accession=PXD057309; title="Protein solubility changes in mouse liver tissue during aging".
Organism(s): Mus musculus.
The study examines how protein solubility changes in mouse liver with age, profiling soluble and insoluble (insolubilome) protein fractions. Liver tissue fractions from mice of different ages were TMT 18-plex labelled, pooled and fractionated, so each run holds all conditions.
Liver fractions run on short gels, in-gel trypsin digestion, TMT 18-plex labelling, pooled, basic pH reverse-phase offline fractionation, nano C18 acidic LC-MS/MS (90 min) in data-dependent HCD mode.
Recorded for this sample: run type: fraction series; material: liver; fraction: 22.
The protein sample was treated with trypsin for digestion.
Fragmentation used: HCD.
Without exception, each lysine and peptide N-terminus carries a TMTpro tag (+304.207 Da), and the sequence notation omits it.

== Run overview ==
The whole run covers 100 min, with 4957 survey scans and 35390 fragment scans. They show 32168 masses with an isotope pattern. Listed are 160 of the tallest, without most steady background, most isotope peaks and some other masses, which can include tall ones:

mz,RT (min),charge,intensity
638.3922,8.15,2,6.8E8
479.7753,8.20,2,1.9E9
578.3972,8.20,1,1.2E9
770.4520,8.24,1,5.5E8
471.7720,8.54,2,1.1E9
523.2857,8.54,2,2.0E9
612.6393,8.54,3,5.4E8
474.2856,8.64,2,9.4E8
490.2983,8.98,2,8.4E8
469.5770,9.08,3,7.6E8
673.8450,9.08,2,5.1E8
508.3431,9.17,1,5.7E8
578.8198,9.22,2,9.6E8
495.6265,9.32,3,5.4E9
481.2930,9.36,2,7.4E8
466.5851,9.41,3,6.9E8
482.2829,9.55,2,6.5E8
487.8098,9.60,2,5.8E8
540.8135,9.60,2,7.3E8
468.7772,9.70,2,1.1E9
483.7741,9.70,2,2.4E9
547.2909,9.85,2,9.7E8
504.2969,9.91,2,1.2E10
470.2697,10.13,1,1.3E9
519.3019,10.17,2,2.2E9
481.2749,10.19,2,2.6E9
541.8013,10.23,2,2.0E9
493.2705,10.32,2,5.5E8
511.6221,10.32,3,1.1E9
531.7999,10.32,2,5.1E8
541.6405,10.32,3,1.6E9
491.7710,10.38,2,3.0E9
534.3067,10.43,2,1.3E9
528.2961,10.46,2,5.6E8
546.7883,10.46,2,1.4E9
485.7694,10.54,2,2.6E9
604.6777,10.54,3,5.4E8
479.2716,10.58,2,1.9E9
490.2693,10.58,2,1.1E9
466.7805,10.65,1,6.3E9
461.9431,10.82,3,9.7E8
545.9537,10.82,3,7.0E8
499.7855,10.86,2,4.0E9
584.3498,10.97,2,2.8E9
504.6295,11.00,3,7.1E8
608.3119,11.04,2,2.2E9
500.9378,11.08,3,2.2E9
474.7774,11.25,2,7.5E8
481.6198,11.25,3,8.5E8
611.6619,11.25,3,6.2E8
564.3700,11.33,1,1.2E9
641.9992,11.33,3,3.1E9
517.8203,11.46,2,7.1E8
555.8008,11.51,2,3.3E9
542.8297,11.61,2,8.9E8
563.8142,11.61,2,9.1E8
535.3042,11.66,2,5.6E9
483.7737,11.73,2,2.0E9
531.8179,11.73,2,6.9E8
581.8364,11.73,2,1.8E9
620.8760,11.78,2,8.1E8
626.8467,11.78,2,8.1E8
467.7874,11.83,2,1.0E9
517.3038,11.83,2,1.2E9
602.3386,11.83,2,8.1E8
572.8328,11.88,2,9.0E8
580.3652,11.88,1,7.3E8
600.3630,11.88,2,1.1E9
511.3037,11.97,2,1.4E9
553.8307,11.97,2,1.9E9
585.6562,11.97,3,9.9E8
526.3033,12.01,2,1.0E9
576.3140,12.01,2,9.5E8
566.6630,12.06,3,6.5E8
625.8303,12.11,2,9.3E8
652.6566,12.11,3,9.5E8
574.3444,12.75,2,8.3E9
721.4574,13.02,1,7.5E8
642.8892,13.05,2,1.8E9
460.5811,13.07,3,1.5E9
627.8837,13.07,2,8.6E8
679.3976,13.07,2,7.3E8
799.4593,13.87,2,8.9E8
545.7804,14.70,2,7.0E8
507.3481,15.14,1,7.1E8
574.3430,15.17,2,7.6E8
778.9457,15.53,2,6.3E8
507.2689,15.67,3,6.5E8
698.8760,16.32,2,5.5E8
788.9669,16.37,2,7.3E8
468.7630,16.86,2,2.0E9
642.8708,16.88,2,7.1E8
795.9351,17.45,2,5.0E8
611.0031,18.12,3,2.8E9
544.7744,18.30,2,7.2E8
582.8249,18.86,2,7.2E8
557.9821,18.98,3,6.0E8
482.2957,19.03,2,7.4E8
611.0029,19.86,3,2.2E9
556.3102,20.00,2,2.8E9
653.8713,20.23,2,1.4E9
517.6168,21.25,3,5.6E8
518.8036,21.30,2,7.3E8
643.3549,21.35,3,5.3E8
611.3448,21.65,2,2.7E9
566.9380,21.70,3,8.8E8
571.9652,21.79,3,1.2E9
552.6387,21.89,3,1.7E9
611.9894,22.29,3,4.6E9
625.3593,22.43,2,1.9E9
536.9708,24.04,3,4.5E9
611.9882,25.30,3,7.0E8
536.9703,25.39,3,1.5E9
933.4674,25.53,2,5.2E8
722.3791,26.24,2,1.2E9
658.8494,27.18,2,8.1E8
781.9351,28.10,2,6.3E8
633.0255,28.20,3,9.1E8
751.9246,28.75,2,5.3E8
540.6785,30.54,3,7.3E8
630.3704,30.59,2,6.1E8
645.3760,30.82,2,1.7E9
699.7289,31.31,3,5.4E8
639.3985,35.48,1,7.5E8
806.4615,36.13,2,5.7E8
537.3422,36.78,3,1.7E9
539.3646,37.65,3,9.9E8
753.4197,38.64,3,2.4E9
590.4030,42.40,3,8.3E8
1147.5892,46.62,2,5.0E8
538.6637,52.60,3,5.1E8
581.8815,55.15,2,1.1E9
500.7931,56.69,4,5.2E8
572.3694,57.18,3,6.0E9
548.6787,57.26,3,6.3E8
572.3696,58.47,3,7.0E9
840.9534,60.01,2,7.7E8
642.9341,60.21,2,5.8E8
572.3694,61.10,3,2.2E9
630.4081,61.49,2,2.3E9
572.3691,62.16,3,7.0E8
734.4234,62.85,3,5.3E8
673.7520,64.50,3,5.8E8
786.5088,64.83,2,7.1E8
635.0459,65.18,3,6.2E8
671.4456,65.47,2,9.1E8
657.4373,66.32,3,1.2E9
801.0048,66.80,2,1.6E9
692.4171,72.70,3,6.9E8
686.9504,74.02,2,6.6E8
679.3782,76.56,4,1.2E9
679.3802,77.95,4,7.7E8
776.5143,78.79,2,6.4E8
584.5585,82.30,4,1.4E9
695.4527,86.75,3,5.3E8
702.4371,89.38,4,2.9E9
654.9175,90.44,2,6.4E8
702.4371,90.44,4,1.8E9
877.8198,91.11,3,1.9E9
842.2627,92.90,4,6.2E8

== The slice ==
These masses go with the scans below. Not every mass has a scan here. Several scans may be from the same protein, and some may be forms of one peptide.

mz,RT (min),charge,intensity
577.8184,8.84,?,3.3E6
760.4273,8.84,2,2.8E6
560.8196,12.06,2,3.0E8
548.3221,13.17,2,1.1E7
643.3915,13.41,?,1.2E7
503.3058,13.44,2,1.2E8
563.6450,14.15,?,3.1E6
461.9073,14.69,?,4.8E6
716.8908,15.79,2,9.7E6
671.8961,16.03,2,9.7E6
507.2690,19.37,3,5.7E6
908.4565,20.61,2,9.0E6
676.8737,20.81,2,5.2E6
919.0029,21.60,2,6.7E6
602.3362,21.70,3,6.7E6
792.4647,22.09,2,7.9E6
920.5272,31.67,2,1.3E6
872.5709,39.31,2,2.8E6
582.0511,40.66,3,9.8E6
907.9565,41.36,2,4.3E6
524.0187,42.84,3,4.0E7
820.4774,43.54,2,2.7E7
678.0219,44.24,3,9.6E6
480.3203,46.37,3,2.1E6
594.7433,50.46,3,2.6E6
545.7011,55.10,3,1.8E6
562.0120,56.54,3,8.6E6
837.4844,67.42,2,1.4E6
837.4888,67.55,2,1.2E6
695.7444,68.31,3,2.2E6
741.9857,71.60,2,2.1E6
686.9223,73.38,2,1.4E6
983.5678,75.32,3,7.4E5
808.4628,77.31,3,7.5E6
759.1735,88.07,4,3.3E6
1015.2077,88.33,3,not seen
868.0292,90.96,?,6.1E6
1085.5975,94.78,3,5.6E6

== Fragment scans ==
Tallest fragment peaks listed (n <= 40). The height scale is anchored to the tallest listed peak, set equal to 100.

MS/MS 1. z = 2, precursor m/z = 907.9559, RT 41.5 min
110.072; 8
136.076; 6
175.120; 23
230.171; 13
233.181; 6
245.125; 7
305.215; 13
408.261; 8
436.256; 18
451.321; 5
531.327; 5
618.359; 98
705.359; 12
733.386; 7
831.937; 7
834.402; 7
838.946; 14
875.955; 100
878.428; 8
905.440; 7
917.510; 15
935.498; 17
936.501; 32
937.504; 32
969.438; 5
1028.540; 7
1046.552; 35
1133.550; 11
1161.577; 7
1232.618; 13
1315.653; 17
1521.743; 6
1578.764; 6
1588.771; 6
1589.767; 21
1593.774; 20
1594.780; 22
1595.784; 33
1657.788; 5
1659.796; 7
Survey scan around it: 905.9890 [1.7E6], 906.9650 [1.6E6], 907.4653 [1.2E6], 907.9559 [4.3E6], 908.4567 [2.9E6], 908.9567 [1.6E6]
Interpretation: MM[Oxidation]ADEALDSGLVSR
Reliability: 0.95
Alternative assignments: none
Protein: Delta(3,5)-Delta(2,4)-dienoyl-CoA isomerase, mitochondrial (Ech1, O35459)
Fragment annotation: 175.120 is y(1), 531.327 is y(5), 618.359 is y(6), 733.386 is y(7), 917.510 is y(9), 1046.552 is y(10), 1161.577 is y(11), 1232.618 is y(12), 436.256 is b(1), 969.438 is b(6), 245.125 is y(2)-NH3, 1028.540 is y(10)-H2O, 1315.653 is y(13)-CH4SO, 705.359 is b(4)-CH4SO, 834.402 is b(5)-CH4SO, 905.440 is b(6)-CH4SO, 1133.550 is b(8)-CH4SO, 408.261 is a(1), 875.955 is prec-CH4SO++, 305.215 is intact tag

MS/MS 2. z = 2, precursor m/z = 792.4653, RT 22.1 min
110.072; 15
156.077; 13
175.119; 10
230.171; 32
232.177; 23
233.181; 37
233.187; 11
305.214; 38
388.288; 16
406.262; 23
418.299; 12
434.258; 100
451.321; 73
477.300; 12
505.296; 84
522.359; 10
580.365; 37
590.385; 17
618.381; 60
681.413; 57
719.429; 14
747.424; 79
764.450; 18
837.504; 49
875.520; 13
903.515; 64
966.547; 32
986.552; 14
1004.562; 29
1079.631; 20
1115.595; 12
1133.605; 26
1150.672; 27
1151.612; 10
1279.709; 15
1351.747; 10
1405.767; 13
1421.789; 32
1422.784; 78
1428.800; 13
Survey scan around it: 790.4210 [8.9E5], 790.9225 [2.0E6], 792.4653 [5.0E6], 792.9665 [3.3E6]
Interpretation: EALERTEK
Reliability: 0.90
Alternative assignments: none
Protein: Alpha-actinin-1 (Actn1, Q7TPR4) (or a close relative)
Fragment annotation: 451.321 is y(1), 580.365 is y(2), 681.413 is y(3), 837.504 is y(4), 966.547 is y(5), 1079.631 is y(6), 1150.672 is y(7), 434.258 is b(1), 505.296 is b(2), 618.381 is b(3), 747.424 is b(4), 903.515 is b(5), 1004.562 is b(6), 1133.605 is b(7), 986.552 is b(6)-H2O, 1115.595 is b(7)-H2O, 406.262 is a(1), 477.300 is a(2), 590.385 is a(3), 719.429 is a(4), 305.214 is intact tag

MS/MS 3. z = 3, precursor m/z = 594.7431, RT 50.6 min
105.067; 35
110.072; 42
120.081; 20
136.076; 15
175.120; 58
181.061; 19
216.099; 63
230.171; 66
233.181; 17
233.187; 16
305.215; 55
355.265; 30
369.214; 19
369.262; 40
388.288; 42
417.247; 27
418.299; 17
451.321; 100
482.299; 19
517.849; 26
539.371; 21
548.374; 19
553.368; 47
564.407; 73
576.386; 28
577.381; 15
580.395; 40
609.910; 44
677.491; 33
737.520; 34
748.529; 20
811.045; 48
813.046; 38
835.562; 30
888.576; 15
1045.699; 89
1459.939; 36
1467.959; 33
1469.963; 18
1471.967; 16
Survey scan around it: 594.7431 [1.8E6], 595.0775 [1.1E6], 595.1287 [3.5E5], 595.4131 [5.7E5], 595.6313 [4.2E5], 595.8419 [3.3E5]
Interpretation: KPLSAIIK
Reliability: 0.99
Alternative assignments: none
Protein: Engulfment and cell motility protein 1 (Elmo1, Q8BPU7)
Fragment annotation: 451.321 is y(1), 564.407 is y(2), 677.491 is y(3), 748.529 is y(4), 835.562 is y(5), 1045.699 is y(7), 737.520 is b(1), 369.262 is b(1)++, 517.849 is b(4)++, 553.368 is b(5)++, 609.910 is b(6)++, 369.214 is int(PLSA), 482.299 is int(PLSAI), 305.215 is intact tag

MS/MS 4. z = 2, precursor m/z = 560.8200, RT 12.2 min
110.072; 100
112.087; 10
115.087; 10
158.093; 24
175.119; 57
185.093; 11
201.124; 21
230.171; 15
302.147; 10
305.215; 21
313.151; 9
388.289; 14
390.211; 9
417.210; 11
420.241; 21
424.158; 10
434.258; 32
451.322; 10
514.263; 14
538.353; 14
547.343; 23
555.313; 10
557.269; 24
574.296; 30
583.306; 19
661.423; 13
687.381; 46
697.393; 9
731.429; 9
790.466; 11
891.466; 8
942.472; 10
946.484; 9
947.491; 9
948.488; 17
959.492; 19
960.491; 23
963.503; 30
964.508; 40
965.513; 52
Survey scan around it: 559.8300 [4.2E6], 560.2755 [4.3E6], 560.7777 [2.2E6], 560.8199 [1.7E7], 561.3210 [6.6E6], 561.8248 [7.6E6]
Interpretation: ELPSAGSR
Reliability: 0.99
Alternative assignments: none
Protein: Dynamin-1-like protein (Dnm1l, Q8K1M6)
Fragment annotation: 175.119 is y(1), 390.211 is y(4), 574.296 is y(6), 687.381 is y(7), 434.258 is b(1), 547.343 is b(2), 731.429 is b(4), 158.093 is y(1)-NH3, 302.147 is y(3)-NH3, 557.269 is y(6)-NH3, 313.151 is int(PSAG), 112.087 is imm R-NH3, 305.215 is intact tag

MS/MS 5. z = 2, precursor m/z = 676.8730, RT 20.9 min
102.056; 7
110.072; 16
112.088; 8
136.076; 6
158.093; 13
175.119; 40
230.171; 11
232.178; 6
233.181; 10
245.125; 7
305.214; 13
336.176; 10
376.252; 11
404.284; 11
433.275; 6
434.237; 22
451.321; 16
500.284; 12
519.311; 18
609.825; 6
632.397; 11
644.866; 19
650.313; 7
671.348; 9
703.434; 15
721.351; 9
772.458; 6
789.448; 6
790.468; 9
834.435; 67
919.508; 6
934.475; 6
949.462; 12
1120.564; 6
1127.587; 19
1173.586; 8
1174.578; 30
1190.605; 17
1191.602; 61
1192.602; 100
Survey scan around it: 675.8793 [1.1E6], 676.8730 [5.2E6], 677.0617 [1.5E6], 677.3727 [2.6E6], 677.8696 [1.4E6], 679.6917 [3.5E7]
Interpretation: VDLASETASR
Reliability: 0.99
Alternative assignments: none
Protein: RNA-binding protein 34 (Rbm34, Q8C5L7)
Fragment annotation: 175.119 is y(1), 434.237 is y(4), 650.313 is y(6), 721.351 is y(7), 834.435 is y(8), 949.462 is y(9), 404.284 is b(1), 519.311 is b(2), 632.397 is b(3), 703.434 is b(4), 790.468 is b(5), 919.508 is b(6), 158.093 is y(1)-NH3, 245.125 is y(2)-NH3, 772.458 is b(5)-H2O, 102.056 is imm E, 112.088 is imm R-NH3, 305.214 is intact tag

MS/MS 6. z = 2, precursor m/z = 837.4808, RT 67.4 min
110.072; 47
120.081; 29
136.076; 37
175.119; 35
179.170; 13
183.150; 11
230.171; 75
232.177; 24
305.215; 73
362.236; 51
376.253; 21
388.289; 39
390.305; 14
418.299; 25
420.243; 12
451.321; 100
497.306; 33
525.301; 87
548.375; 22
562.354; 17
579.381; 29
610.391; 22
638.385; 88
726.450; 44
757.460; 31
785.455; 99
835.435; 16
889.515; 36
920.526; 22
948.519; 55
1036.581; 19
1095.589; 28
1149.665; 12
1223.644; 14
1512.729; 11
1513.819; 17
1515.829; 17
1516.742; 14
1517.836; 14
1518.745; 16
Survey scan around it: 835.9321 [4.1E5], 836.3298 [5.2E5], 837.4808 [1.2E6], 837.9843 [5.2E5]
Interpretation: GYLFYFQK
Reliability: 0.90
Alternative assignments: none
Protein: Leukemia inhibitory factor receptor (Lifr, P42703)
Fragment annotation: 451.321 is y(1), 579.381 is y(2), 726.450 is y(3), 889.515 is y(4), 1036.581 is y(5), 1149.665 is y(6), 362.236 is b(1), 525.301 is b(2), 638.385 is b(3), 785.455 is b(4), 948.519 is b(5), 1095.589 is b(6), 1223.644 is b(7), 562.354 is y(2)-NH3, 497.306 is a(2), 610.391 is a(3), 757.460 is a(4), 920.526 is a(5), 120.081 is imm F, 136.076 is imm Y, 305.215 is intact tag

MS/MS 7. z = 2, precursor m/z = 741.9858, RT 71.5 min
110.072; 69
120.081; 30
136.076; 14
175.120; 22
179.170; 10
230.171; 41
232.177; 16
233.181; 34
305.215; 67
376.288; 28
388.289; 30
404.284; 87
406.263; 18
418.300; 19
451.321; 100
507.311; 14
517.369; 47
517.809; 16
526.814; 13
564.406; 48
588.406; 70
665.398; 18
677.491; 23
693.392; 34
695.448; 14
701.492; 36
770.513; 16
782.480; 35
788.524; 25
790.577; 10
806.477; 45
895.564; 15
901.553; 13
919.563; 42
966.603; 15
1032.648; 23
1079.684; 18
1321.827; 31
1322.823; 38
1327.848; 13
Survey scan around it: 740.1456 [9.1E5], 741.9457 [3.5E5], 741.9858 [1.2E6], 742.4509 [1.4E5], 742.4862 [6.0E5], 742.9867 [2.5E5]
Interpretation: VIAISMLK
Reliability: 0.99
Alternative assignments: none
Protein: Dedicator of cytokinesis protein 9 (Dock9, Q8BIK4)
Fragment annotation: 451.321 is y(1), 564.406 is y(2), 695.448 is y(3), 782.480 is y(4), 895.564 is y(5), 966.603 is y(6), 1079.684 is y(7), 404.284 is b(1), 517.369 is b(2), 588.406 is b(3), 701.492 is b(4), 788.524 is b(5), 919.563 is b(6), 1032.648 is b(7), 770.513 is b(5)-H2O, 901.553 is b(6)-H2O, 376.288 is a(1), 305.215 is intact tag
Likely co-fragmented peptide: TTWLLLK, charge 2, m/z 741.98; its peaks: 507.311 is b(2), 677.491 is y(3), 693.392 is b(3), 790.577 is y(4), 806.477 is b(4)

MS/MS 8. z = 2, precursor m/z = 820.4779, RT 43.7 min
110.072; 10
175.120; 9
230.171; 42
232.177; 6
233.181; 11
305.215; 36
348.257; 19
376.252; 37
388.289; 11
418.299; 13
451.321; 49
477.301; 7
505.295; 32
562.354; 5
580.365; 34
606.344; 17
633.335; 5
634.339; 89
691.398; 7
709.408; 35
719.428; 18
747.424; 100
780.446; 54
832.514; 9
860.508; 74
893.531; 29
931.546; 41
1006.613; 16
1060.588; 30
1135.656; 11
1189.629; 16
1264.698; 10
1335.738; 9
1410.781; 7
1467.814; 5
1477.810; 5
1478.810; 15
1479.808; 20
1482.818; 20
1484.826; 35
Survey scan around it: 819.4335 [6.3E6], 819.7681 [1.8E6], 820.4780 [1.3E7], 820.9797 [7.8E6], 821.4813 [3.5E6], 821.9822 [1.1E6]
Interpretation: AEELLAEEK
Reliability: 0.99
Alternative assignments: none
Protein: Dynamin-1-like protein (Dnm1l, Q8K1M6)
Fragment annotation: 451.321 is y(1), 580.365 is y(2), 709.408 is y(3), 780.446 is y(4), 893.531 is y(5), 1006.613 is y(6), 1135.656 is y(7), 1264.698 is y(8), 376.252 is b(1), 505.295 is b(2), 634.339 is b(3), 747.424 is b(4), 860.508 is b(5), 931.546 is b(6), 1060.588 is b(7), 1189.629 is b(8), 562.354 is y(2)-H2O, 691.398 is y(3)-H2O, 348.257 is a(1), 477.301 is a(2), 606.344 is a(3), 719.428 is a(4), 832.514 is a(5), 305.215 is intact tag

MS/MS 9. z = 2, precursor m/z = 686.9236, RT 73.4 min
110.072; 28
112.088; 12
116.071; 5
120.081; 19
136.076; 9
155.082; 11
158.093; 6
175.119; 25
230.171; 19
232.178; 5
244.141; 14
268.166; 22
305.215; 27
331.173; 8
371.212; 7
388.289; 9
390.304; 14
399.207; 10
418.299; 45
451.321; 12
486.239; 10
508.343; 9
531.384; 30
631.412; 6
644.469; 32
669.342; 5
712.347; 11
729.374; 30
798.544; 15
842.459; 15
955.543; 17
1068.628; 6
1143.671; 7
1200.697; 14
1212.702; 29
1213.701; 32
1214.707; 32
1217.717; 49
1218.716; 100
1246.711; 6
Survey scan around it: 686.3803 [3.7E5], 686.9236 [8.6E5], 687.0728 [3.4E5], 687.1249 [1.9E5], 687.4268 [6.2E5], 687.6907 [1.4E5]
Interpretation: LLLRDWPR
Reliability: 0.25
Alternative assignments: another sequence or form (0.75)
Protein: Carnitine O-palmitoyltransferase 2, mitochondrial (Cpt2, P52825), if the peptide is right
Fragment annotation: 175.119 is y(1), 729.374 is y(5), 842.459 is y(6), 955.543 is y(7), 418.299 is b(1), 531.384 is b(2), 644.469 is b(3), 158.093 is y(1)-NH3, 712.347 is y(5)-NH3, 390.304 is a(1), 112.088 is imm R-NH3, 305.215 is intact tag

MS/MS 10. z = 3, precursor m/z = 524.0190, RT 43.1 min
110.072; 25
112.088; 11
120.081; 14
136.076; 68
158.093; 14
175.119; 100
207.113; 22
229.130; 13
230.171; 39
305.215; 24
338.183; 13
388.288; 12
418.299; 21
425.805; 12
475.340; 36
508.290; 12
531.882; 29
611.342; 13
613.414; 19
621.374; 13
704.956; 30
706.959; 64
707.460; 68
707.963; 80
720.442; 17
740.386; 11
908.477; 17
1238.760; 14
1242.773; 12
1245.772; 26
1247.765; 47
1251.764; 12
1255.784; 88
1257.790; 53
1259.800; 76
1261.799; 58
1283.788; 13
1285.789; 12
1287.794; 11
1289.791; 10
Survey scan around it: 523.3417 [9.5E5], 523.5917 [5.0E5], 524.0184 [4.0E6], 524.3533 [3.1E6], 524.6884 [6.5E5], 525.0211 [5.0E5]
Interpretation: IKVIYVAR
Reliability: 0.99
Alternative assignments: none
Protein: Sulfotransferase 1A1 (Sult1a1, P52840)
Fragment annotation: 175.119 is y(1), 508.290 is y(4), 621.374 is y(5), 720.442 is y(6), 418.299 is b(1), 425.805 is b(2)++, 475.340 is b(3)++, 531.882 is b(4)++, 613.414 is b(5)++, 158.093 is y(1)-NH3, 229.130 is y(2)-NH3, 112.088 is imm R-NH3, 136.076 is imm Y, 305.215 is intact tag

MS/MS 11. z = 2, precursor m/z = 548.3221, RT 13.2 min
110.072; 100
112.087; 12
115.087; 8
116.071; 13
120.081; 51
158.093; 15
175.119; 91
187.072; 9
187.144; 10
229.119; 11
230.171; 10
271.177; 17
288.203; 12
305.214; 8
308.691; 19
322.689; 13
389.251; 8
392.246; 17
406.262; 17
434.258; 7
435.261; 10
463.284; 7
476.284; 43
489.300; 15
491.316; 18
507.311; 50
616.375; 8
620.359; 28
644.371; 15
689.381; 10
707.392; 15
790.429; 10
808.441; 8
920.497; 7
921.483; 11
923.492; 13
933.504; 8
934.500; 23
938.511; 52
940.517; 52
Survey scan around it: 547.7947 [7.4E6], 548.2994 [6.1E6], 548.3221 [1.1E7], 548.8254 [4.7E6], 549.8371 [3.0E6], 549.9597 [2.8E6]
Interpretation: SVESTLR
Reliability: 0.99
Alternative assignments: none
Protein: Rho-associated protein kinase (Rock2, F8VPK5)
Fragment annotation: 175.119 is y(1), 288.203 is y(2), 389.251 is y(3), 476.284 is y(4), 392.246 is b(1), 491.316 is b(2), 620.359 is b(3), 707.392 is b(4), 808.441 is b(5), 158.093 is y(1)-NH3, 271.177 is y(2)-NH3, 689.381 is b(4)-H2O, 790.429 is b(5)-H2O, 112.087 is imm R-NH3, 305.214 is intact tag

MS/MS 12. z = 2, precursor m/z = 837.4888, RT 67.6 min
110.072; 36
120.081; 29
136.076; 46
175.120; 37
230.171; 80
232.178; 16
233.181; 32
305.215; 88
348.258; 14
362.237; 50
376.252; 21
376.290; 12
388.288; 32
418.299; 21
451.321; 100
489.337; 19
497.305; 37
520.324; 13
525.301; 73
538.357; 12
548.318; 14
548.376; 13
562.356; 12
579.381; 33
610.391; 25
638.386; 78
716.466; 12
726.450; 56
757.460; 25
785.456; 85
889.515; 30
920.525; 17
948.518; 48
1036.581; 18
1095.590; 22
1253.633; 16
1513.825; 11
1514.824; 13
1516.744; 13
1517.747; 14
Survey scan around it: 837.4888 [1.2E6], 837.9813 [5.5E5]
Same precursor as scan 6 and at about the same time. Recurring here: that scan's b(4), b(5), b(6), y(1), y(2), y(3), y(4) and y(5).
Interpretation: GYLFYFQK
Reliability: 0.99
Alternative assignments: none
Protein: Leukemia inhibitory factor receptor (Lifr, P42703)
Fragment annotation: 451.321 is y(1), 579.381 is y(2), 726.450 is y(3), 889.515 is y(4), 1036.581 is y(5), 362.237 is b(1), 525.301 is b(2), 638.386 is b(3), 785.456 is b(4), 948.518 is b(5), 1095.590 is b(6), 562.356 is y(2)-NH3, 497.305 is a(2), 610.391 is a(3), 757.460 is a(4), 920.525 is a(5), 120.081 is imm F, 136.076 is imm Y, 305.215 is intact tag

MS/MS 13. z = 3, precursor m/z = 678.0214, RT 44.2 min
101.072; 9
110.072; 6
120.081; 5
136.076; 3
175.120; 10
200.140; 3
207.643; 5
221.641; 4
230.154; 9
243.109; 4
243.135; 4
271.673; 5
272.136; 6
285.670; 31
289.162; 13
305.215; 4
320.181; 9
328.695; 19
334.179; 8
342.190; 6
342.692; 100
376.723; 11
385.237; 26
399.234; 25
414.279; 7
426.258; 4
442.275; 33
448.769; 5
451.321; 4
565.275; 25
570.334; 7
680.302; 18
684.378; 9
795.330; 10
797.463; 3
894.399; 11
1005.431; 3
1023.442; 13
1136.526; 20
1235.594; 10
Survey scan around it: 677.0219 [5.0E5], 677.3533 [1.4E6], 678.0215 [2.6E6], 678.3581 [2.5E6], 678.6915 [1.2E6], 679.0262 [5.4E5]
Interpretation: HQNIVLEVDDFENR
Reliability: 0.99
Alternative assignments: none
Protein: ATP-binding cassette sub-family A member 6 (Abca6, Q8K441)
Fragment annotation: 175.120 is y(1), 289.162 is y(2), 565.275 is y(4), 680.302 is y(5), 795.330 is y(6), 894.399 is y(7), 1023.442 is y(8), 1136.526 is y(9), 1235.594 is y(10), 442.275 is b(1), 221.641 is b(1)++, 570.334 is b(2), 285.670 is b(2)++, 684.378 is b(3), 342.692 is b(3)++, 797.463 is b(4), 399.234 is b(4)++, 448.769 is b(5)++, 272.136 is y(2)-NH3, 1005.431 is y(8)-H2O, 334.179 is b(3)-NH3++, 414.279 is a(1), 243.109 is int(QN), 243.135 is int(LE), 101.072 is imm Q, 110.072 is imm H, 120.081 is imm F, 305.215 is intact tag

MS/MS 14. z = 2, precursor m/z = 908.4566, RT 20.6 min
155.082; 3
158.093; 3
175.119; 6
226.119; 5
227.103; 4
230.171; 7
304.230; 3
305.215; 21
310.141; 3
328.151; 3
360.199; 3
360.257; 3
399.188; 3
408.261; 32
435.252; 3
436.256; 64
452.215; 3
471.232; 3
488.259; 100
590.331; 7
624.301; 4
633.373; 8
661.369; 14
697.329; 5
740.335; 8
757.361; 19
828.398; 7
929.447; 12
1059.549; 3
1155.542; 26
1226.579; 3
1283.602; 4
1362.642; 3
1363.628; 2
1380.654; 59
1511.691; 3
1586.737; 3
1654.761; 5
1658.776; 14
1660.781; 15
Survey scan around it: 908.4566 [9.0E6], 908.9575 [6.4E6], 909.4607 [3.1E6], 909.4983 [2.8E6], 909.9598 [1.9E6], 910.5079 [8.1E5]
Interpretation: MPGAPETAPGDGAGAGR
Reliability: 0.99
Alternative assignments: none
Protein: Rho-associated protein kinase (Rock2, F8VPK5)
Fragment annotation: 175.119 is y(1), 360.199 is y(4), 488.259 is y(6), 757.361 is y(9), 828.398 is y(10), 929.447 is y(11), 1155.542 is y(13), 1226.579 is y(14), 1283.602 is y(15), 1380.654 is y(16), 436.256 is b(1), 590.331 is b(3), 661.369 is b(4), 1059.549 is b(8), 158.093 is y(1)-NH3, 471.232 is y(6)-NH3, 740.335 is y(9)-NH3, 1362.642 is y(16)-H2O, 1363.628 is y(16)-NH3, 408.261 is a(1), 633.373 is a(4), 155.082 is int(PG), 226.119 is int(PGA), 227.103 is int(PE), 310.141 is int(PET-H2O), 328.151 is int(PET), 399.188 is int(APET), 452.215 is int(PGAPE), 305.215 is intact tag

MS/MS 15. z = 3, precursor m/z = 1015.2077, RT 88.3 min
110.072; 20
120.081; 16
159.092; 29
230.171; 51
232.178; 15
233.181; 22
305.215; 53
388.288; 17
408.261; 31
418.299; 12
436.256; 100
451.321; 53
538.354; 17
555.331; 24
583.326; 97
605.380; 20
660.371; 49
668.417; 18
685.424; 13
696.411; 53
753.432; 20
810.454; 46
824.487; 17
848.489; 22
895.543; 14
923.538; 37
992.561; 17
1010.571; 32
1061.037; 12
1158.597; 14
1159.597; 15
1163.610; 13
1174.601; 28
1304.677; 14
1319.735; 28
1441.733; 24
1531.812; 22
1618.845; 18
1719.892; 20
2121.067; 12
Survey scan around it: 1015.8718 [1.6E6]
Interpretation: MFIGGLSWQTSPDSLRDYFSK
Reliability: 0.99
Alternative assignments: none
Protein: RNA-binding protein Musashi homolog 2 (Msi2, Q920Q6)
Fragment annotation: 451.321 is y(1), 538.354 is y(2), 685.424 is y(3), 848.489 is y(4), 1319.735 is y(8), 660.371 is y(8)++, 1531.812 is y(10), 1618.845 is y(11), 1719.892 is y(12), 2121.067 is y(15), 1061.037 is y(15)++, 1174.601 is y(18)++, 1304.677 is y(20)++, 436.256 is b(1), 583.326 is b(2), 696.411 is b(3), 753.432 is b(4), 810.454 is b(5), 923.538 is b(6), 1010.571 is b(7), 992.561 is b(7)-H2O, 408.261 is a(1), 555.331 is a(2), 668.417 is a(3), 895.543 is a(6), 120.081 is imm F, 159.092 is imm W, 305.215 is intact tag

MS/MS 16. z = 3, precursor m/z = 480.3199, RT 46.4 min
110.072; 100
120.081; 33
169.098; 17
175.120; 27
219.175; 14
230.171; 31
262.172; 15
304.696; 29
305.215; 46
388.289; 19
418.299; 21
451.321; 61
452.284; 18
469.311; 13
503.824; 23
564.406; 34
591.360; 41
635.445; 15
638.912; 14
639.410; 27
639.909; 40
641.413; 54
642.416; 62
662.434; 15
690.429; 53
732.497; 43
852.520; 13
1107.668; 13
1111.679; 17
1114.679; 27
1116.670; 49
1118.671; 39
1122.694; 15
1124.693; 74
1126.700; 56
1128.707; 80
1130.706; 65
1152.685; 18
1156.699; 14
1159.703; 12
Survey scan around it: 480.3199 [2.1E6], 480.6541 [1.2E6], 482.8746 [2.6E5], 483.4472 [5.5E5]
Interpretation: FRVPALK
Reliability: 0.99
Alternative assignments: none
Protein: Pseudouridylate synthase PUS7L (Pus7l, Q8CE46)
Fragment annotation: 451.321 is y(1), 564.406 is y(2), 635.445 is y(3), 732.497 is y(4), 452.284 is b(1), 304.696 is b(2)++, 591.360 is b(2)-NH3, 690.429 is b(3)-NH3, 120.081 is imm F, 305.215 is intact tag

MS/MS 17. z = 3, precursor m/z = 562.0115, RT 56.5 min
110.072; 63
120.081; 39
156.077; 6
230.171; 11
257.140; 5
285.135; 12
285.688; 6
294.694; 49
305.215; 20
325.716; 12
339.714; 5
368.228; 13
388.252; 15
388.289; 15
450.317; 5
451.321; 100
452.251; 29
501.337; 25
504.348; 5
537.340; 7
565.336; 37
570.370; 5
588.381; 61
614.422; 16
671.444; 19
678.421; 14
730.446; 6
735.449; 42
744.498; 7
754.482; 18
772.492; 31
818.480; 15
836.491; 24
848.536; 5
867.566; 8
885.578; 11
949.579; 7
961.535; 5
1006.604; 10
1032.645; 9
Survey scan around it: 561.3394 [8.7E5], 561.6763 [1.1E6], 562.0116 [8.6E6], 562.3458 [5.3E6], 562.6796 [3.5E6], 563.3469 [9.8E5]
Interpretation: M[Oxidation]LIGTIFHK
Reliability: 0.99
Alternative assignments: none
Protein: Serum paraoxonase/lactonase 3 (Pon3, Q62087)
Fragment annotation: 451.321 is y(1), 588.381 is y(2), 294.694 is y(2)++, 368.228 is y(3)++, 848.536 is y(4), 1006.604 is y(6), 452.251 is b(1), 565.336 is b(2), 678.421 is b(3), 735.449 is b(4), 836.491 is b(5), 949.579 is b(6), 570.370 is y(2)-H2O, 501.337 is b(2)-CH4SO, 614.422 is b(3)-CH4SO, 671.444 is b(4)-CH4SO, 772.492 is b(5)-CH4SO, 818.480 is b(5)-H2O, 885.578 is b(6)-CH4SO, 1032.645 is b(7)-CH4SO, 537.340 is a(2), 257.140 is int(FH-CO), 285.135 is int(FH), 110.072 is imm H, 120.081 is imm F, 305.215 is intact tag

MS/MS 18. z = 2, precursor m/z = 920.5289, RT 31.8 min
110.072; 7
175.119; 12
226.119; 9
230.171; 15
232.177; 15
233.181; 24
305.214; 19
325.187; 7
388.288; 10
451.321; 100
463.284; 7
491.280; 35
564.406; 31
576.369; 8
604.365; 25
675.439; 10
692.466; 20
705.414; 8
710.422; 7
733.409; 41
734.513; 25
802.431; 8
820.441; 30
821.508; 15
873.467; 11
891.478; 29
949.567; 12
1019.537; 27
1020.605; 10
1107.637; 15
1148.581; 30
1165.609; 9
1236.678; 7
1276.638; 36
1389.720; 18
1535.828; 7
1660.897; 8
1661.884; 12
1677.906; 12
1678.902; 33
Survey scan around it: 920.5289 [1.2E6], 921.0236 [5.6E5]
Interpretation: GELESAQEQIK
Reliability: 0.90
Alternative assignments: none
Protein: Centrosomal protein of 135 kDa (Cep135, Q6P5D4)
Fragment annotation: 451.321 is y(1), 564.406 is y(2), 692.466 is y(3), 821.508 is y(4), 949.567 is y(5), 1020.605 is y(6), 1107.637 is y(7), 1236.678 is y(8), 491.280 is b(2), 604.365 is b(3), 733.409 is b(4), 820.441 is b(5), 891.478 is b(6), 1019.537 is b(7), 1148.581 is b(8), 1276.638 is b(9), 1389.720 is b(10), 675.439 is y(3)-NH3, 802.431 is b(5)-H2O, 873.467 is b(6)-H2O, 463.284 is a(2), 576.369 is a(3), 705.414 is a(4), 305.214 is intact tag

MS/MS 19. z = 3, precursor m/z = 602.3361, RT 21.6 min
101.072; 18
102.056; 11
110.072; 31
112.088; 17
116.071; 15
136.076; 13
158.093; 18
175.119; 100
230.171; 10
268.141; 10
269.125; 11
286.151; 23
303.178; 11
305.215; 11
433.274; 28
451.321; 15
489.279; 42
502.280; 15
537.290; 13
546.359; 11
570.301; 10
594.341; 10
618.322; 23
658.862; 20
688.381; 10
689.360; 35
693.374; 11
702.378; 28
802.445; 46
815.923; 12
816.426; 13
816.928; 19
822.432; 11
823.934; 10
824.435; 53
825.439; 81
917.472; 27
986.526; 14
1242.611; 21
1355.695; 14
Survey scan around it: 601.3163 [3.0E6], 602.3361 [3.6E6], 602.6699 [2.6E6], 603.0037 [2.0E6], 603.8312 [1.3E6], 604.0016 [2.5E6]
Interpretation: QLGERDLAESVQR
Reliability: 0.99
Alternative assignments: none
Protein: Threonine--tRNA ligase, mitochondrial (Tars2, Q3UQ84)
Fragment annotation: 175.119 is y(1), 303.178 is y(2), 489.279 is y(4), 618.322 is y(5), 689.360 is y(6), 802.445 is y(7), 917.472 is y(8), 537.290 is y(9)++, 433.274 is b(1), 546.359 is b(2), 502.280 is b(6)++, 594.341 is b(8)++, 658.862 is b(9)++, 702.378 is b(10)++, 158.093 is y(1)-NH3, 286.151 is y(2)-NH3, 1242.611 is y(11)-NH3, 1355.695 is y(12)-NH3, 986.526 is b(6)-NH3, 693.374 is b(10)-H2O++, 101.072 is imm Q, 102.056 is imm E, 112.088 is imm R-NH3, 305.215 is intact tag

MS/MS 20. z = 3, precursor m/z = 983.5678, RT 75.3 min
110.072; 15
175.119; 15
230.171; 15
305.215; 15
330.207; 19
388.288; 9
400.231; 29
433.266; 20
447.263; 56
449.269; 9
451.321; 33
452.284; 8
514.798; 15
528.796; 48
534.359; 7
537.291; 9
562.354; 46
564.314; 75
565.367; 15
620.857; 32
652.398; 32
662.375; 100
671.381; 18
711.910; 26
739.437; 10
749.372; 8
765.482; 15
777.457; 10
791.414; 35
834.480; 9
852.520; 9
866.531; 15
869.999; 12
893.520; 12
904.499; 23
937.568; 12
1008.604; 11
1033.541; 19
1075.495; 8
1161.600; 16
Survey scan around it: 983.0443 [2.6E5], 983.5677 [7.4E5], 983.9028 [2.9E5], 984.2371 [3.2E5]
Interpretation: GSLPPHYALTVLNATTAATLSNK
Reliability: 0.99
Alternative assignments: none
Protein: Protein MON2 homolog (Mon2, Q80TL7)
Fragment annotation: 451.321 is y(1), 565.367 is y(2), 652.398 is y(3), 765.482 is y(4), 866.531 is y(5), 937.568 is y(6), 1008.604 is y(7), 449.269 is b(2), 562.354 is b(3), 893.520 is b(6), 447.263 is b(6)++, 528.796 is b(7)++, 564.314 is b(8)++, 620.857 is b(9)++, 671.381 is b(10)++, 777.457 is b(12)++, 834.480 is b(13)++, 869.999 is b(14)++, 662.375 is b(10)-H2O++, 711.910 is b(11)-H2O++, 534.359 is a(3), 110.072 is imm H, 305.215 is intact tag

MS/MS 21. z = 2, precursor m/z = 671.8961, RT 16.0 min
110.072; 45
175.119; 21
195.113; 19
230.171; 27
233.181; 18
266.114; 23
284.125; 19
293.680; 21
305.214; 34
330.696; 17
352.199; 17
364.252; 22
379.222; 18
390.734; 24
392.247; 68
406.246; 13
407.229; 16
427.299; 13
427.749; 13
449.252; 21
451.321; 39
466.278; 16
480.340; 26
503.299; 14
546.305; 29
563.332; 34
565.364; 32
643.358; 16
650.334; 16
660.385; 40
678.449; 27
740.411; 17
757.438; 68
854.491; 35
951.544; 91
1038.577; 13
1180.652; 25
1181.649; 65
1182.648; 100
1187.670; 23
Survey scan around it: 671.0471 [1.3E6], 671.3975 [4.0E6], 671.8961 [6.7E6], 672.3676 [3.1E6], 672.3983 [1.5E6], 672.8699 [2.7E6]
Interpretation: SPPPPPPPPR
Reliability: 0.99
Alternative assignments: none
Protein: Sickle tail protein (Skt, A2AQ25)
Fragment annotation: 175.119 is y(1), 466.278 is y(4), 563.332 is y(5), 660.385 is y(6), 330.696 is y(6)++, 757.438 is y(7), 379.222 is y(7)++, 854.491 is y(8), 427.749 is y(8)++, 951.544 is y(9), 392.247 is b(1), 352.199 is y(3)-NH3, 449.252 is y(4)-NH3, 546.305 is y(5)-NH3, 643.358 is y(6)-NH3, 740.411 is y(7)-NH3, 364.252 is a(1), 195.113 is int(PP), 305.214 is intact tag

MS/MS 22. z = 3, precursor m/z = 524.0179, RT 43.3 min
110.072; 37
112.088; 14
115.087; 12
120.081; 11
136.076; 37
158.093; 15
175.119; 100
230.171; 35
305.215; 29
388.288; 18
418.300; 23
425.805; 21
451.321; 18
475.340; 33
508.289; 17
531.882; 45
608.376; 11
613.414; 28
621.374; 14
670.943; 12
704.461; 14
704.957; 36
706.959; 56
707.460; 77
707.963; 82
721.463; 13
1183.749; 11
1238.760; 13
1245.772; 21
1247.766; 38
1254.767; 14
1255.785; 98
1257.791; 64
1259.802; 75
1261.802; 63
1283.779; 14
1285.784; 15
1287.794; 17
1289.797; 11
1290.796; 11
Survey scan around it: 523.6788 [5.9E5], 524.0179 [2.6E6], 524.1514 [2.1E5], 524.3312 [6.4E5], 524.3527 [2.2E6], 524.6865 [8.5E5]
The same precursor as scan 10 and at about the same time. The peaks in common include scan 10's b(1), b(2)++, b(3)++, b(4)++, b(5)++, y(1), y(4) and y(5).
Interpretation: IKVIYVAR
Reliability: 0.99
Alternative assignments: none
Protein: Sulfotransferase 1A1 (Sult1a1, P52840)
Fragment annotation: 175.119 is y(1), 508.289 is y(4), 621.374 is y(5), 418.300 is b(1), 425.805 is b(2)++, 475.340 is b(3)++, 531.882 is b(4)++, 613.414 is b(5)++, 158.093 is y(1)-NH3, 112.088 is imm R-NH3, 136.076 is imm Y, 305.215 is intact tag

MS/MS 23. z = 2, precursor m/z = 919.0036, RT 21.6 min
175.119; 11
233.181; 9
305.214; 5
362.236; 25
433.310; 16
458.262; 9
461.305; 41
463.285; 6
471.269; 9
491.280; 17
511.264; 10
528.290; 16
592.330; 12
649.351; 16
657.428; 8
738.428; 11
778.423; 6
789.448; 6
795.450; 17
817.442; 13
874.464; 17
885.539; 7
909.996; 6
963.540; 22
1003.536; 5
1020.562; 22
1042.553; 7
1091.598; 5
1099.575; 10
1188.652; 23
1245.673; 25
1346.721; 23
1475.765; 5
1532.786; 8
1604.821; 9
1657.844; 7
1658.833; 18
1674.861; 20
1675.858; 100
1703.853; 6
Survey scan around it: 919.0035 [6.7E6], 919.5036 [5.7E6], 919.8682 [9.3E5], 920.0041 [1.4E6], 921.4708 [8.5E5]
Interpretation: GETGPAGPAGPIGPAGAR
Reliability: 0.99
Alternative assignments: none
Protein: Collagen alpha-1(I) chain (Col1a1, P11087)
Fragment annotation: 175.119 is y(1), 471.269 is y(5), 528.290 is y(6), 738.428 is y(8), 795.450 is y(9), 963.540 is y(11), 1020.562 is y(12), 1091.598 is y(13), 1188.652 is y(14), 1245.673 is y(15), 1346.721 is y(16), 1475.765 is y(17), 362.236 is b(1), 491.280 is b(2), 592.330 is b(3), 649.351 is b(4), 817.442 is b(6), 874.464 is b(7), 1042.553 is b(9), 1099.575 is b(10), 511.264 is y(6)-NH3, 778.423 is y(9)-NH3, 1003.536 is y(12)-NH3, 463.285 is a(2), 789.448 is a(6), 909.996 is prec-H2O++, 305.214 is intact tag

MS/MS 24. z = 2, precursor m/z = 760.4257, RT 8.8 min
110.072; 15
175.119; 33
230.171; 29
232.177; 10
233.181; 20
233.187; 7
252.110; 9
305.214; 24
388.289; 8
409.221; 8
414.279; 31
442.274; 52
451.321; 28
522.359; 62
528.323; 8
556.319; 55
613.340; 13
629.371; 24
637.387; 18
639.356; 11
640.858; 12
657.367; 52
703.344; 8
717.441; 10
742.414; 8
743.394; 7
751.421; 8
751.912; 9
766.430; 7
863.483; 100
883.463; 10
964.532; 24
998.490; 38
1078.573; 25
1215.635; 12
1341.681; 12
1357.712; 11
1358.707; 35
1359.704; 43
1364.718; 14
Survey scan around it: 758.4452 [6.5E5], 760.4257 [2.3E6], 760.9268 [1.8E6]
Interpretation: HNTPEDAK
Reliability: 0.99
Alternative assignments: none
Protein: Dolichyl-diphosphooligosaccharide--protein glycosyltransferase subunit STT3A (Stt3a, P46978)
Fragment annotation: 451.321 is y(1), 522.359 is y(2), 637.387 is y(3), 766.430 is y(4), 863.483 is y(5), 964.532 is y(6), 1078.573 is y(7), 442.274 is b(1), 556.319 is b(2), 657.367 is b(3), 883.463 is b(5), 998.490 is b(6), 639.356 is b(3)-H2O, 414.279 is a(1), 528.323 is a(2), 629.371 is a(3), 751.421 is prec-H2O++, 751.912 is prec-NH3++, 110.072 is imm H, 305.214 is intact tag

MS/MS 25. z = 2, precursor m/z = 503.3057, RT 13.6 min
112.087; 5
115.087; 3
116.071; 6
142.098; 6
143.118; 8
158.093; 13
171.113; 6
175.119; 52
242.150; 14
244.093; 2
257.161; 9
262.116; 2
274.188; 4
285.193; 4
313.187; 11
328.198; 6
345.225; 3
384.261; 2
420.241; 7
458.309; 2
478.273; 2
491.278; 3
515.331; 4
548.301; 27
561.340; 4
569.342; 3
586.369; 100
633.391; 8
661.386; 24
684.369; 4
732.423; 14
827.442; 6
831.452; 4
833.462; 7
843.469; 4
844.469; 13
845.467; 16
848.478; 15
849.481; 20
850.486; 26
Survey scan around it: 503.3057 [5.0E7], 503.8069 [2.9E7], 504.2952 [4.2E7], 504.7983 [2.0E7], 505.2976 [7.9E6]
Interpretation: DAGLAVR
Reliability: 0.99
Alternative assignments: none
Protein: Bifunctional purine biosynthesis protein ATIC (Atic, Q9CWJ9)
Fragment annotation: 175.119 is y(1), 274.188 is y(2), 345.225 is y(3), 458.309 is y(4), 515.331 is y(5), 586.369 is y(6), 420.241 is b(1), 491.278 is b(2), 548.301 is b(3), 661.386 is b(4), 732.423 is b(5), 158.093 is y(1)-NH3, 257.161 is y(2)-NH3, 328.198 is y(3)-NH3, 569.342 is y(6)-NH3, 633.391 is a(4), 143.118 is int(GL-CO), 171.113 is int(GL), 242.150 is int(AGL), 313.187 is int(AGLA), 112.087 is imm R-NH3

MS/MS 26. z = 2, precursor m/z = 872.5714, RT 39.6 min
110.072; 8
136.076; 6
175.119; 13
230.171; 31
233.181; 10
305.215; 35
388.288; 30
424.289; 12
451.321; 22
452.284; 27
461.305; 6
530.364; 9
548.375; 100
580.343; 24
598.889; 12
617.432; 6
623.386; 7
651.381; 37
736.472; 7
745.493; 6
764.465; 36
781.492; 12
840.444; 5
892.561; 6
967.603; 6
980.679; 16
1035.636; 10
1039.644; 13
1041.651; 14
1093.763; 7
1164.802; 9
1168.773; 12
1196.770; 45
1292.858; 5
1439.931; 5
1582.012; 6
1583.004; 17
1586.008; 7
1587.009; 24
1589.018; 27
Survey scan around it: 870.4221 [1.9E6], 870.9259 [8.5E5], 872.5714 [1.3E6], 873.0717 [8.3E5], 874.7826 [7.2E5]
Interpretation: FQALKPK
Reliability: 0.99
Alternative assignments: none
Protein: EH domain-containing protein 1 (Ehd1, Q9WVK4)
Fragment annotation: 451.321 is y(1), 548.375 is y(2), 980.679 is y(3), 1093.763 is y(4), 1164.802 is y(5), 1292.858 is y(6), 452.284 is b(1), 580.343 is b(2), 651.381 is b(3), 764.465 is b(4), 1196.770 is b(5), 598.889 is b(5)++, 530.364 is y(2)-H2O, 424.289 is a(1), 623.386 is a(3), 736.472 is a(4), 1168.773 is a(5), 617.432 is int(ALK), 745.493 is int(QALK), 305.215 is intact tag

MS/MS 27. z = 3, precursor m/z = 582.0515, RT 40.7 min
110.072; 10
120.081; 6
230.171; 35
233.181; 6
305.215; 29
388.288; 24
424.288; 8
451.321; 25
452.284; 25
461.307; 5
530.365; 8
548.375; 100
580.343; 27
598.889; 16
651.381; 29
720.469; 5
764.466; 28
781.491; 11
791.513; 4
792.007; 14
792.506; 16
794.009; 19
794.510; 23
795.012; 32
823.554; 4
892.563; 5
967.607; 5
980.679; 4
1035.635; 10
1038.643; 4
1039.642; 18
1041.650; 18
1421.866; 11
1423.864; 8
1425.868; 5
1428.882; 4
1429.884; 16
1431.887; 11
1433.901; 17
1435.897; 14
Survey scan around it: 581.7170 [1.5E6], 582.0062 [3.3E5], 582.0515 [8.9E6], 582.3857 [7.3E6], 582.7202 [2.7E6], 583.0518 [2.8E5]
Same neutral mass as scan 26, in a different charge state. The peaks in common include that scan's b(1), b(2), b(3), b(4), b(5)++, y(1), y(2) and y(3).
Interpretation: FQALKPK
Reliability: 0.99
Alternative assignments: none
Protein: EH domain-containing protein 1 (Ehd1, Q9WVK4)
Fragment annotation: 451.321 is y(1), 548.375 is y(2), 980.679 is y(3), 452.284 is b(1), 580.343 is b(2), 651.381 is b(3), 764.466 is b(4), 598.889 is b(5)++, 530.365 is y(2)-H2O, 424.288 is a(1), 120.081 is imm F, 305.215 is intact tag

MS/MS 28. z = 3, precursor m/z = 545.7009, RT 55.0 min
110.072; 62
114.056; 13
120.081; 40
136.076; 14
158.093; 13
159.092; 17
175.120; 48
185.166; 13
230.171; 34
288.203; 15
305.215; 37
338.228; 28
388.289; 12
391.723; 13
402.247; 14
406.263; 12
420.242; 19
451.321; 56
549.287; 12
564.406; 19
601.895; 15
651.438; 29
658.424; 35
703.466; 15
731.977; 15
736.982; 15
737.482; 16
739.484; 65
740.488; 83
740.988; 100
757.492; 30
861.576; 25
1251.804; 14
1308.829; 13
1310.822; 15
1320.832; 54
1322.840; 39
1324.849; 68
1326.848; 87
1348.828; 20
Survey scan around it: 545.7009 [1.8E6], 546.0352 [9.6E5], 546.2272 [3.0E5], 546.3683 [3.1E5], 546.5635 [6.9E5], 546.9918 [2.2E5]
Interpretation: TLRVPLSLK
Reliability: 0.99
Alternative assignments: none
Protein: Protein MON2 homolog (Mon2, Q80TL7)
Fragment annotation: 451.321 is y(1), 564.406 is y(2), 651.438 is y(3), 861.576 is y(5), 406.263 is b(1), 338.228 is b(3)++, 658.424 is b(3)-NH3, 757.492 is b(4)-NH3, 305.215 is intact tag

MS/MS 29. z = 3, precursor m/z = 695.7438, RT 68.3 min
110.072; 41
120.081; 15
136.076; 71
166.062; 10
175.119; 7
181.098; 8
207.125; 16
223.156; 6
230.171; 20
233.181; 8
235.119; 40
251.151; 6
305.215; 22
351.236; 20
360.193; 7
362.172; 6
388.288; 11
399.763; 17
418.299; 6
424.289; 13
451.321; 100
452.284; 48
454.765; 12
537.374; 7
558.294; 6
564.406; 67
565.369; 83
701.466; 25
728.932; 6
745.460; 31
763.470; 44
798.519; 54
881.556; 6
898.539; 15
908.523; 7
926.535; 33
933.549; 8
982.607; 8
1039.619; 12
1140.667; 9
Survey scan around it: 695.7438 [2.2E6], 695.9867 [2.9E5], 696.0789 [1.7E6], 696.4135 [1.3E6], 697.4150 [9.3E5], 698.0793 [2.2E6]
Interpretation: FLPTYLTM[Oxidation]PHIK
Reliability: 0.99
Alternative assignments: none
Protein: Plasma protease C1 inhibitor (Serping1, P97290)
Fragment annotation: 451.321 is y(1), 564.406 is y(2), 701.466 is y(3), 351.236 is y(3)++, 798.519 is y(4), 399.763 is y(4)++, 452.284 is b(1), 565.369 is b(2), 763.470 is b(4), 926.535 is b(5), 1039.619 is b(6), 1140.667 is b(7), 881.556 is y(5)-CH4SO, 982.607 is y(6)-CH4SO, 745.460 is b(4)-H2O, 908.523 is b(5)-H2O, 424.289 is a(1), 537.374 is a(2), 898.539 is a(5), 207.125 is int(PH-CO), 223.156 is int(HI-CO), 235.119 is int(PH), 251.151 is int(HI), 362.172 is int(PTY), 110.072 is imm H, 120.081 is imm F, 136.076 is imm Y, 305.215 is intact tag

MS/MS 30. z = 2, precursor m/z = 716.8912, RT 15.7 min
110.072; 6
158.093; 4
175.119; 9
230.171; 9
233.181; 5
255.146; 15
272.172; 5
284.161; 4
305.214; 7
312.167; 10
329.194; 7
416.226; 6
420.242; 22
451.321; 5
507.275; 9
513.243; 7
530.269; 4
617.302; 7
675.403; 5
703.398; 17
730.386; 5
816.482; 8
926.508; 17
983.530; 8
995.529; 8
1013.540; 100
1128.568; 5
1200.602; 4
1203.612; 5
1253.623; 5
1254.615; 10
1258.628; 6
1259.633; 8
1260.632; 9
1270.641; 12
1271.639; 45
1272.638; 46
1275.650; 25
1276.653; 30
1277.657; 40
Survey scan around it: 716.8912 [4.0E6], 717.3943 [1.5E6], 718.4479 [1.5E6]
Interpretation: DSPVLSNSGPR
Reliability: 0.99
Alternative assignments: none
Protein: Endoplasmic reticulum transmembrane helix translocase (Atp13a1, Q9EPE9)
Fragment annotation: 175.119 is y(1), 272.172 is y(2), 329.194 is y(3), 416.226 is y(4), 530.269 is y(5), 617.302 is y(6), 730.386 is y(7), 926.508 is y(9), 1013.540 is y(10), 420.242 is b(1), 507.275 is b(2), 703.398 is b(4), 816.482 is b(5), 158.093 is y(1)-NH3, 255.146 is y(2)-NH3, 312.167 is y(3)-NH3, 513.243 is y(5)-NH3, 995.529 is y(10)-H2O, 675.403 is a(4), 284.161 is int(SPV), 305.214 is intact tag

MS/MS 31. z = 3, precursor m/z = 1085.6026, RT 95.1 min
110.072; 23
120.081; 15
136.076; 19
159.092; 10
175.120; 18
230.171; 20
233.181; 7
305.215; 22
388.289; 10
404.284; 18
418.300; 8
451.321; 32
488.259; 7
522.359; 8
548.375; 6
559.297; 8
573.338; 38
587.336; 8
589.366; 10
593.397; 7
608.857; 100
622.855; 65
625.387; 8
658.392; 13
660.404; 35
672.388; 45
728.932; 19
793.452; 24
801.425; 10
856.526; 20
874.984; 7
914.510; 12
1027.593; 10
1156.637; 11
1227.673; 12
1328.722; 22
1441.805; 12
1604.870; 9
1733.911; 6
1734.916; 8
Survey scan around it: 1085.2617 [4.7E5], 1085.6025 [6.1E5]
Interpretation: VGAGAPVYM[Oxidation]AAVLEYLTAEILELAGNAAR as its M+1 isotope
Reliability: 0.90
Alternative assignments: none
Fragment annotation: 175.120 is y(1), 488.259 is y(5), 559.297 is y(6), 672.388 is y(7), 801.425 is y(8), 914.510 is y(9), 1027.593 is y(10), 1156.637 is y(11), 1227.673 is y(12), 1328.722 is y(13), 1441.805 is y(14), 1604.870 is y(15), 1733.911 is y(16), 404.284 is b(1), 589.366 is b(4), 660.404 is b(5), 856.526 is b(7), 136.076 is imm Y, 305.215 is intact tag, 1734.916 is y(16) M+1

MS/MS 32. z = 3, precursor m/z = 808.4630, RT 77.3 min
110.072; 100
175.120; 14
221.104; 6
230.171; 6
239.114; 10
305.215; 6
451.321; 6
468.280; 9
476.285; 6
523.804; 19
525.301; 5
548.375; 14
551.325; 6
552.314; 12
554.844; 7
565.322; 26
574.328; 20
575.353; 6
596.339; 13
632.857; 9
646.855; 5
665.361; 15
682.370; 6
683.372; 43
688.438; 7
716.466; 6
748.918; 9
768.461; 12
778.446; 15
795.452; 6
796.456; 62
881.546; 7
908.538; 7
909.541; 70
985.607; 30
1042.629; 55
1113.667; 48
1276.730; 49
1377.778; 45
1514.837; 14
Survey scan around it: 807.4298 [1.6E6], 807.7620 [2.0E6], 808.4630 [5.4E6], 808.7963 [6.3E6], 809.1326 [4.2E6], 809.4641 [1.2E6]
Interpretation: YGASLLHTYAGPSLLVLSTR
Reliability: 0.99
Alternative assignments: none
Protein: Unconventional myosin-XVIIIa (Myo18a, Q9JMH9)
Fragment annotation: 175.120 is y(1), 476.285 is y(4), 575.353 is y(5), 688.438 is y(6), 985.607 is y(9), 1042.629 is y(10), 1113.667 is y(11), 1276.730 is y(12), 1377.778 is y(13), 1514.837 is y(14), 468.280 is b(1), 525.301 is b(2), 596.339 is b(3), 683.372 is b(4), 796.456 is b(5), 909.541 is b(6), 523.804 is b(7)++, 574.328 is b(8)++, 748.918 is y(14)-H2O++, 665.361 is b(4)-H2O, 778.446 is b(5)-H2O, 565.322 is b(8)-H2O++, 646.855 is b(9)-H2O++, 682.370 is b(10)-H2O++, 768.461 is a(5), 881.546 is a(6), 221.104 is int(HT-H2O), 239.114 is int(HT), 110.072 is imm H, 305.215 is intact tag

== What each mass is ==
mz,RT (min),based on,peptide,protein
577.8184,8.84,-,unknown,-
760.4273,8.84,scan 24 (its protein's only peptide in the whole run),HNTPEDAK,Stt3a (rests on one peptide)
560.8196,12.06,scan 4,ELPSAGSR,Dnm1l
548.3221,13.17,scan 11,SVESTLR,Rock2
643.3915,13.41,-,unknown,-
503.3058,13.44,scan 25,DAGLAVR,Atic
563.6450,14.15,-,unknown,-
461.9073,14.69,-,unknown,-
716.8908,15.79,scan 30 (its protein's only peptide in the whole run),DSPVLSNSGPR,Atp13a1 (rests on one peptide)
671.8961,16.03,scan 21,SPPPPPPPPR,Skt
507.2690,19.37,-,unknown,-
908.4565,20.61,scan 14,MPGAPETAPGDGAGAGR,Rock2
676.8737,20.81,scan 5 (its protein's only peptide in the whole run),VDLASETASR,Rbm34 (rests on one peptide)
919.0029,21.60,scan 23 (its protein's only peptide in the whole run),GETGPAGPAGPIGPAGAR,Col1a1 (rests on one peptide)
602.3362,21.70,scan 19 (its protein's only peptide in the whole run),QLGERDLAESVQR,Tars2 (rests on one peptide)
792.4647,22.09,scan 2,EALERTEK,Actn1 (or a close relative)
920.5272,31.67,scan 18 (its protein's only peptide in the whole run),GELESAQEQIK,Cep135 (rests on one peptide)
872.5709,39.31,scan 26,FQALKPK,Ehd1
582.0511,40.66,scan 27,FQALKPK,Ehd1
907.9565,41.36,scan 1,MM[Oxidation]ADEALDSGLVSR,Ech1
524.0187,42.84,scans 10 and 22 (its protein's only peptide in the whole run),IKVIYVAR,Sult1a1 (rests on one peptide)
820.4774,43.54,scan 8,AEELLAEEK,Dnm1l
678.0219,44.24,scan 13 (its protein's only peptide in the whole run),HQNIVLEVDDFENR,Abca6 (rests on one peptide)
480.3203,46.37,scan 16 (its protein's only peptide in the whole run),FRVPALK,Pus7l (rests on one peptide)
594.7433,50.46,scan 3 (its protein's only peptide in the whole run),KPLSAIIK,Elmo1 (rests on one peptide)
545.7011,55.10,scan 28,TLRVPLSLK,Mon2
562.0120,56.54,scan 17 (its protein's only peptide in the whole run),M[Oxidation]LIGTIFHK,Pon3 (rests on one peptide)
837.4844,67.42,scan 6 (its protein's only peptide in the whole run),GYLFYFQK,Lifr (rests on one peptide)
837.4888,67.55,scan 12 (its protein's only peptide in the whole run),GYLFYFQK,Lifr (rests on one peptide)
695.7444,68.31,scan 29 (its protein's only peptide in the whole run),FLPTYLTM[Oxidation]PHIK,Serping1 (rests on one peptide)
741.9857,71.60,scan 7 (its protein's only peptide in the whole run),VIAISMLK,Dock9 (rests on one peptide)
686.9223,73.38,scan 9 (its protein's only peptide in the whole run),LLLRDWPR (only a guess),"Cpt2, if the peptide is right (rests on one peptide)"
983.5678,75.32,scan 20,GSLPPHYALTVLNATTAATLSNK,Mon2
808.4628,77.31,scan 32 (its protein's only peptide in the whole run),YGASLLHTYAGPSLLVLSTR,Myo18a (rests on one peptide)
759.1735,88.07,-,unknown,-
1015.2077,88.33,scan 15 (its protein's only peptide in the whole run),MFIGGLSWQTSPDSLRDYFSK,Msi2 (rests on one peptide)
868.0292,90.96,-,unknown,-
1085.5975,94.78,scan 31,VGAGAPVYM[Oxidation]AAVLEYLTAEILELAGNAAR as its M+1 isotope,-

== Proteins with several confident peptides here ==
- Scans 4 and 8: 2 peptides of Dynamin-1-like protein (Dnm1l, Q8K1M6). These scans cover residues 523-530 and 598-606 of its 736 residues.
- Scans 11 and 14: 2 peptides of Rho-associated protein kinase (Rock2, F8VPK5). These scans cover residues 10-26 and 493-499 of its 1388 residues.
- Scans 20 and 28: 2 peptides of Protein MON2 homolog (Mon2, Q80TL7). These scans cover residues 608-630 and 1440-1448 of its 1715 residues.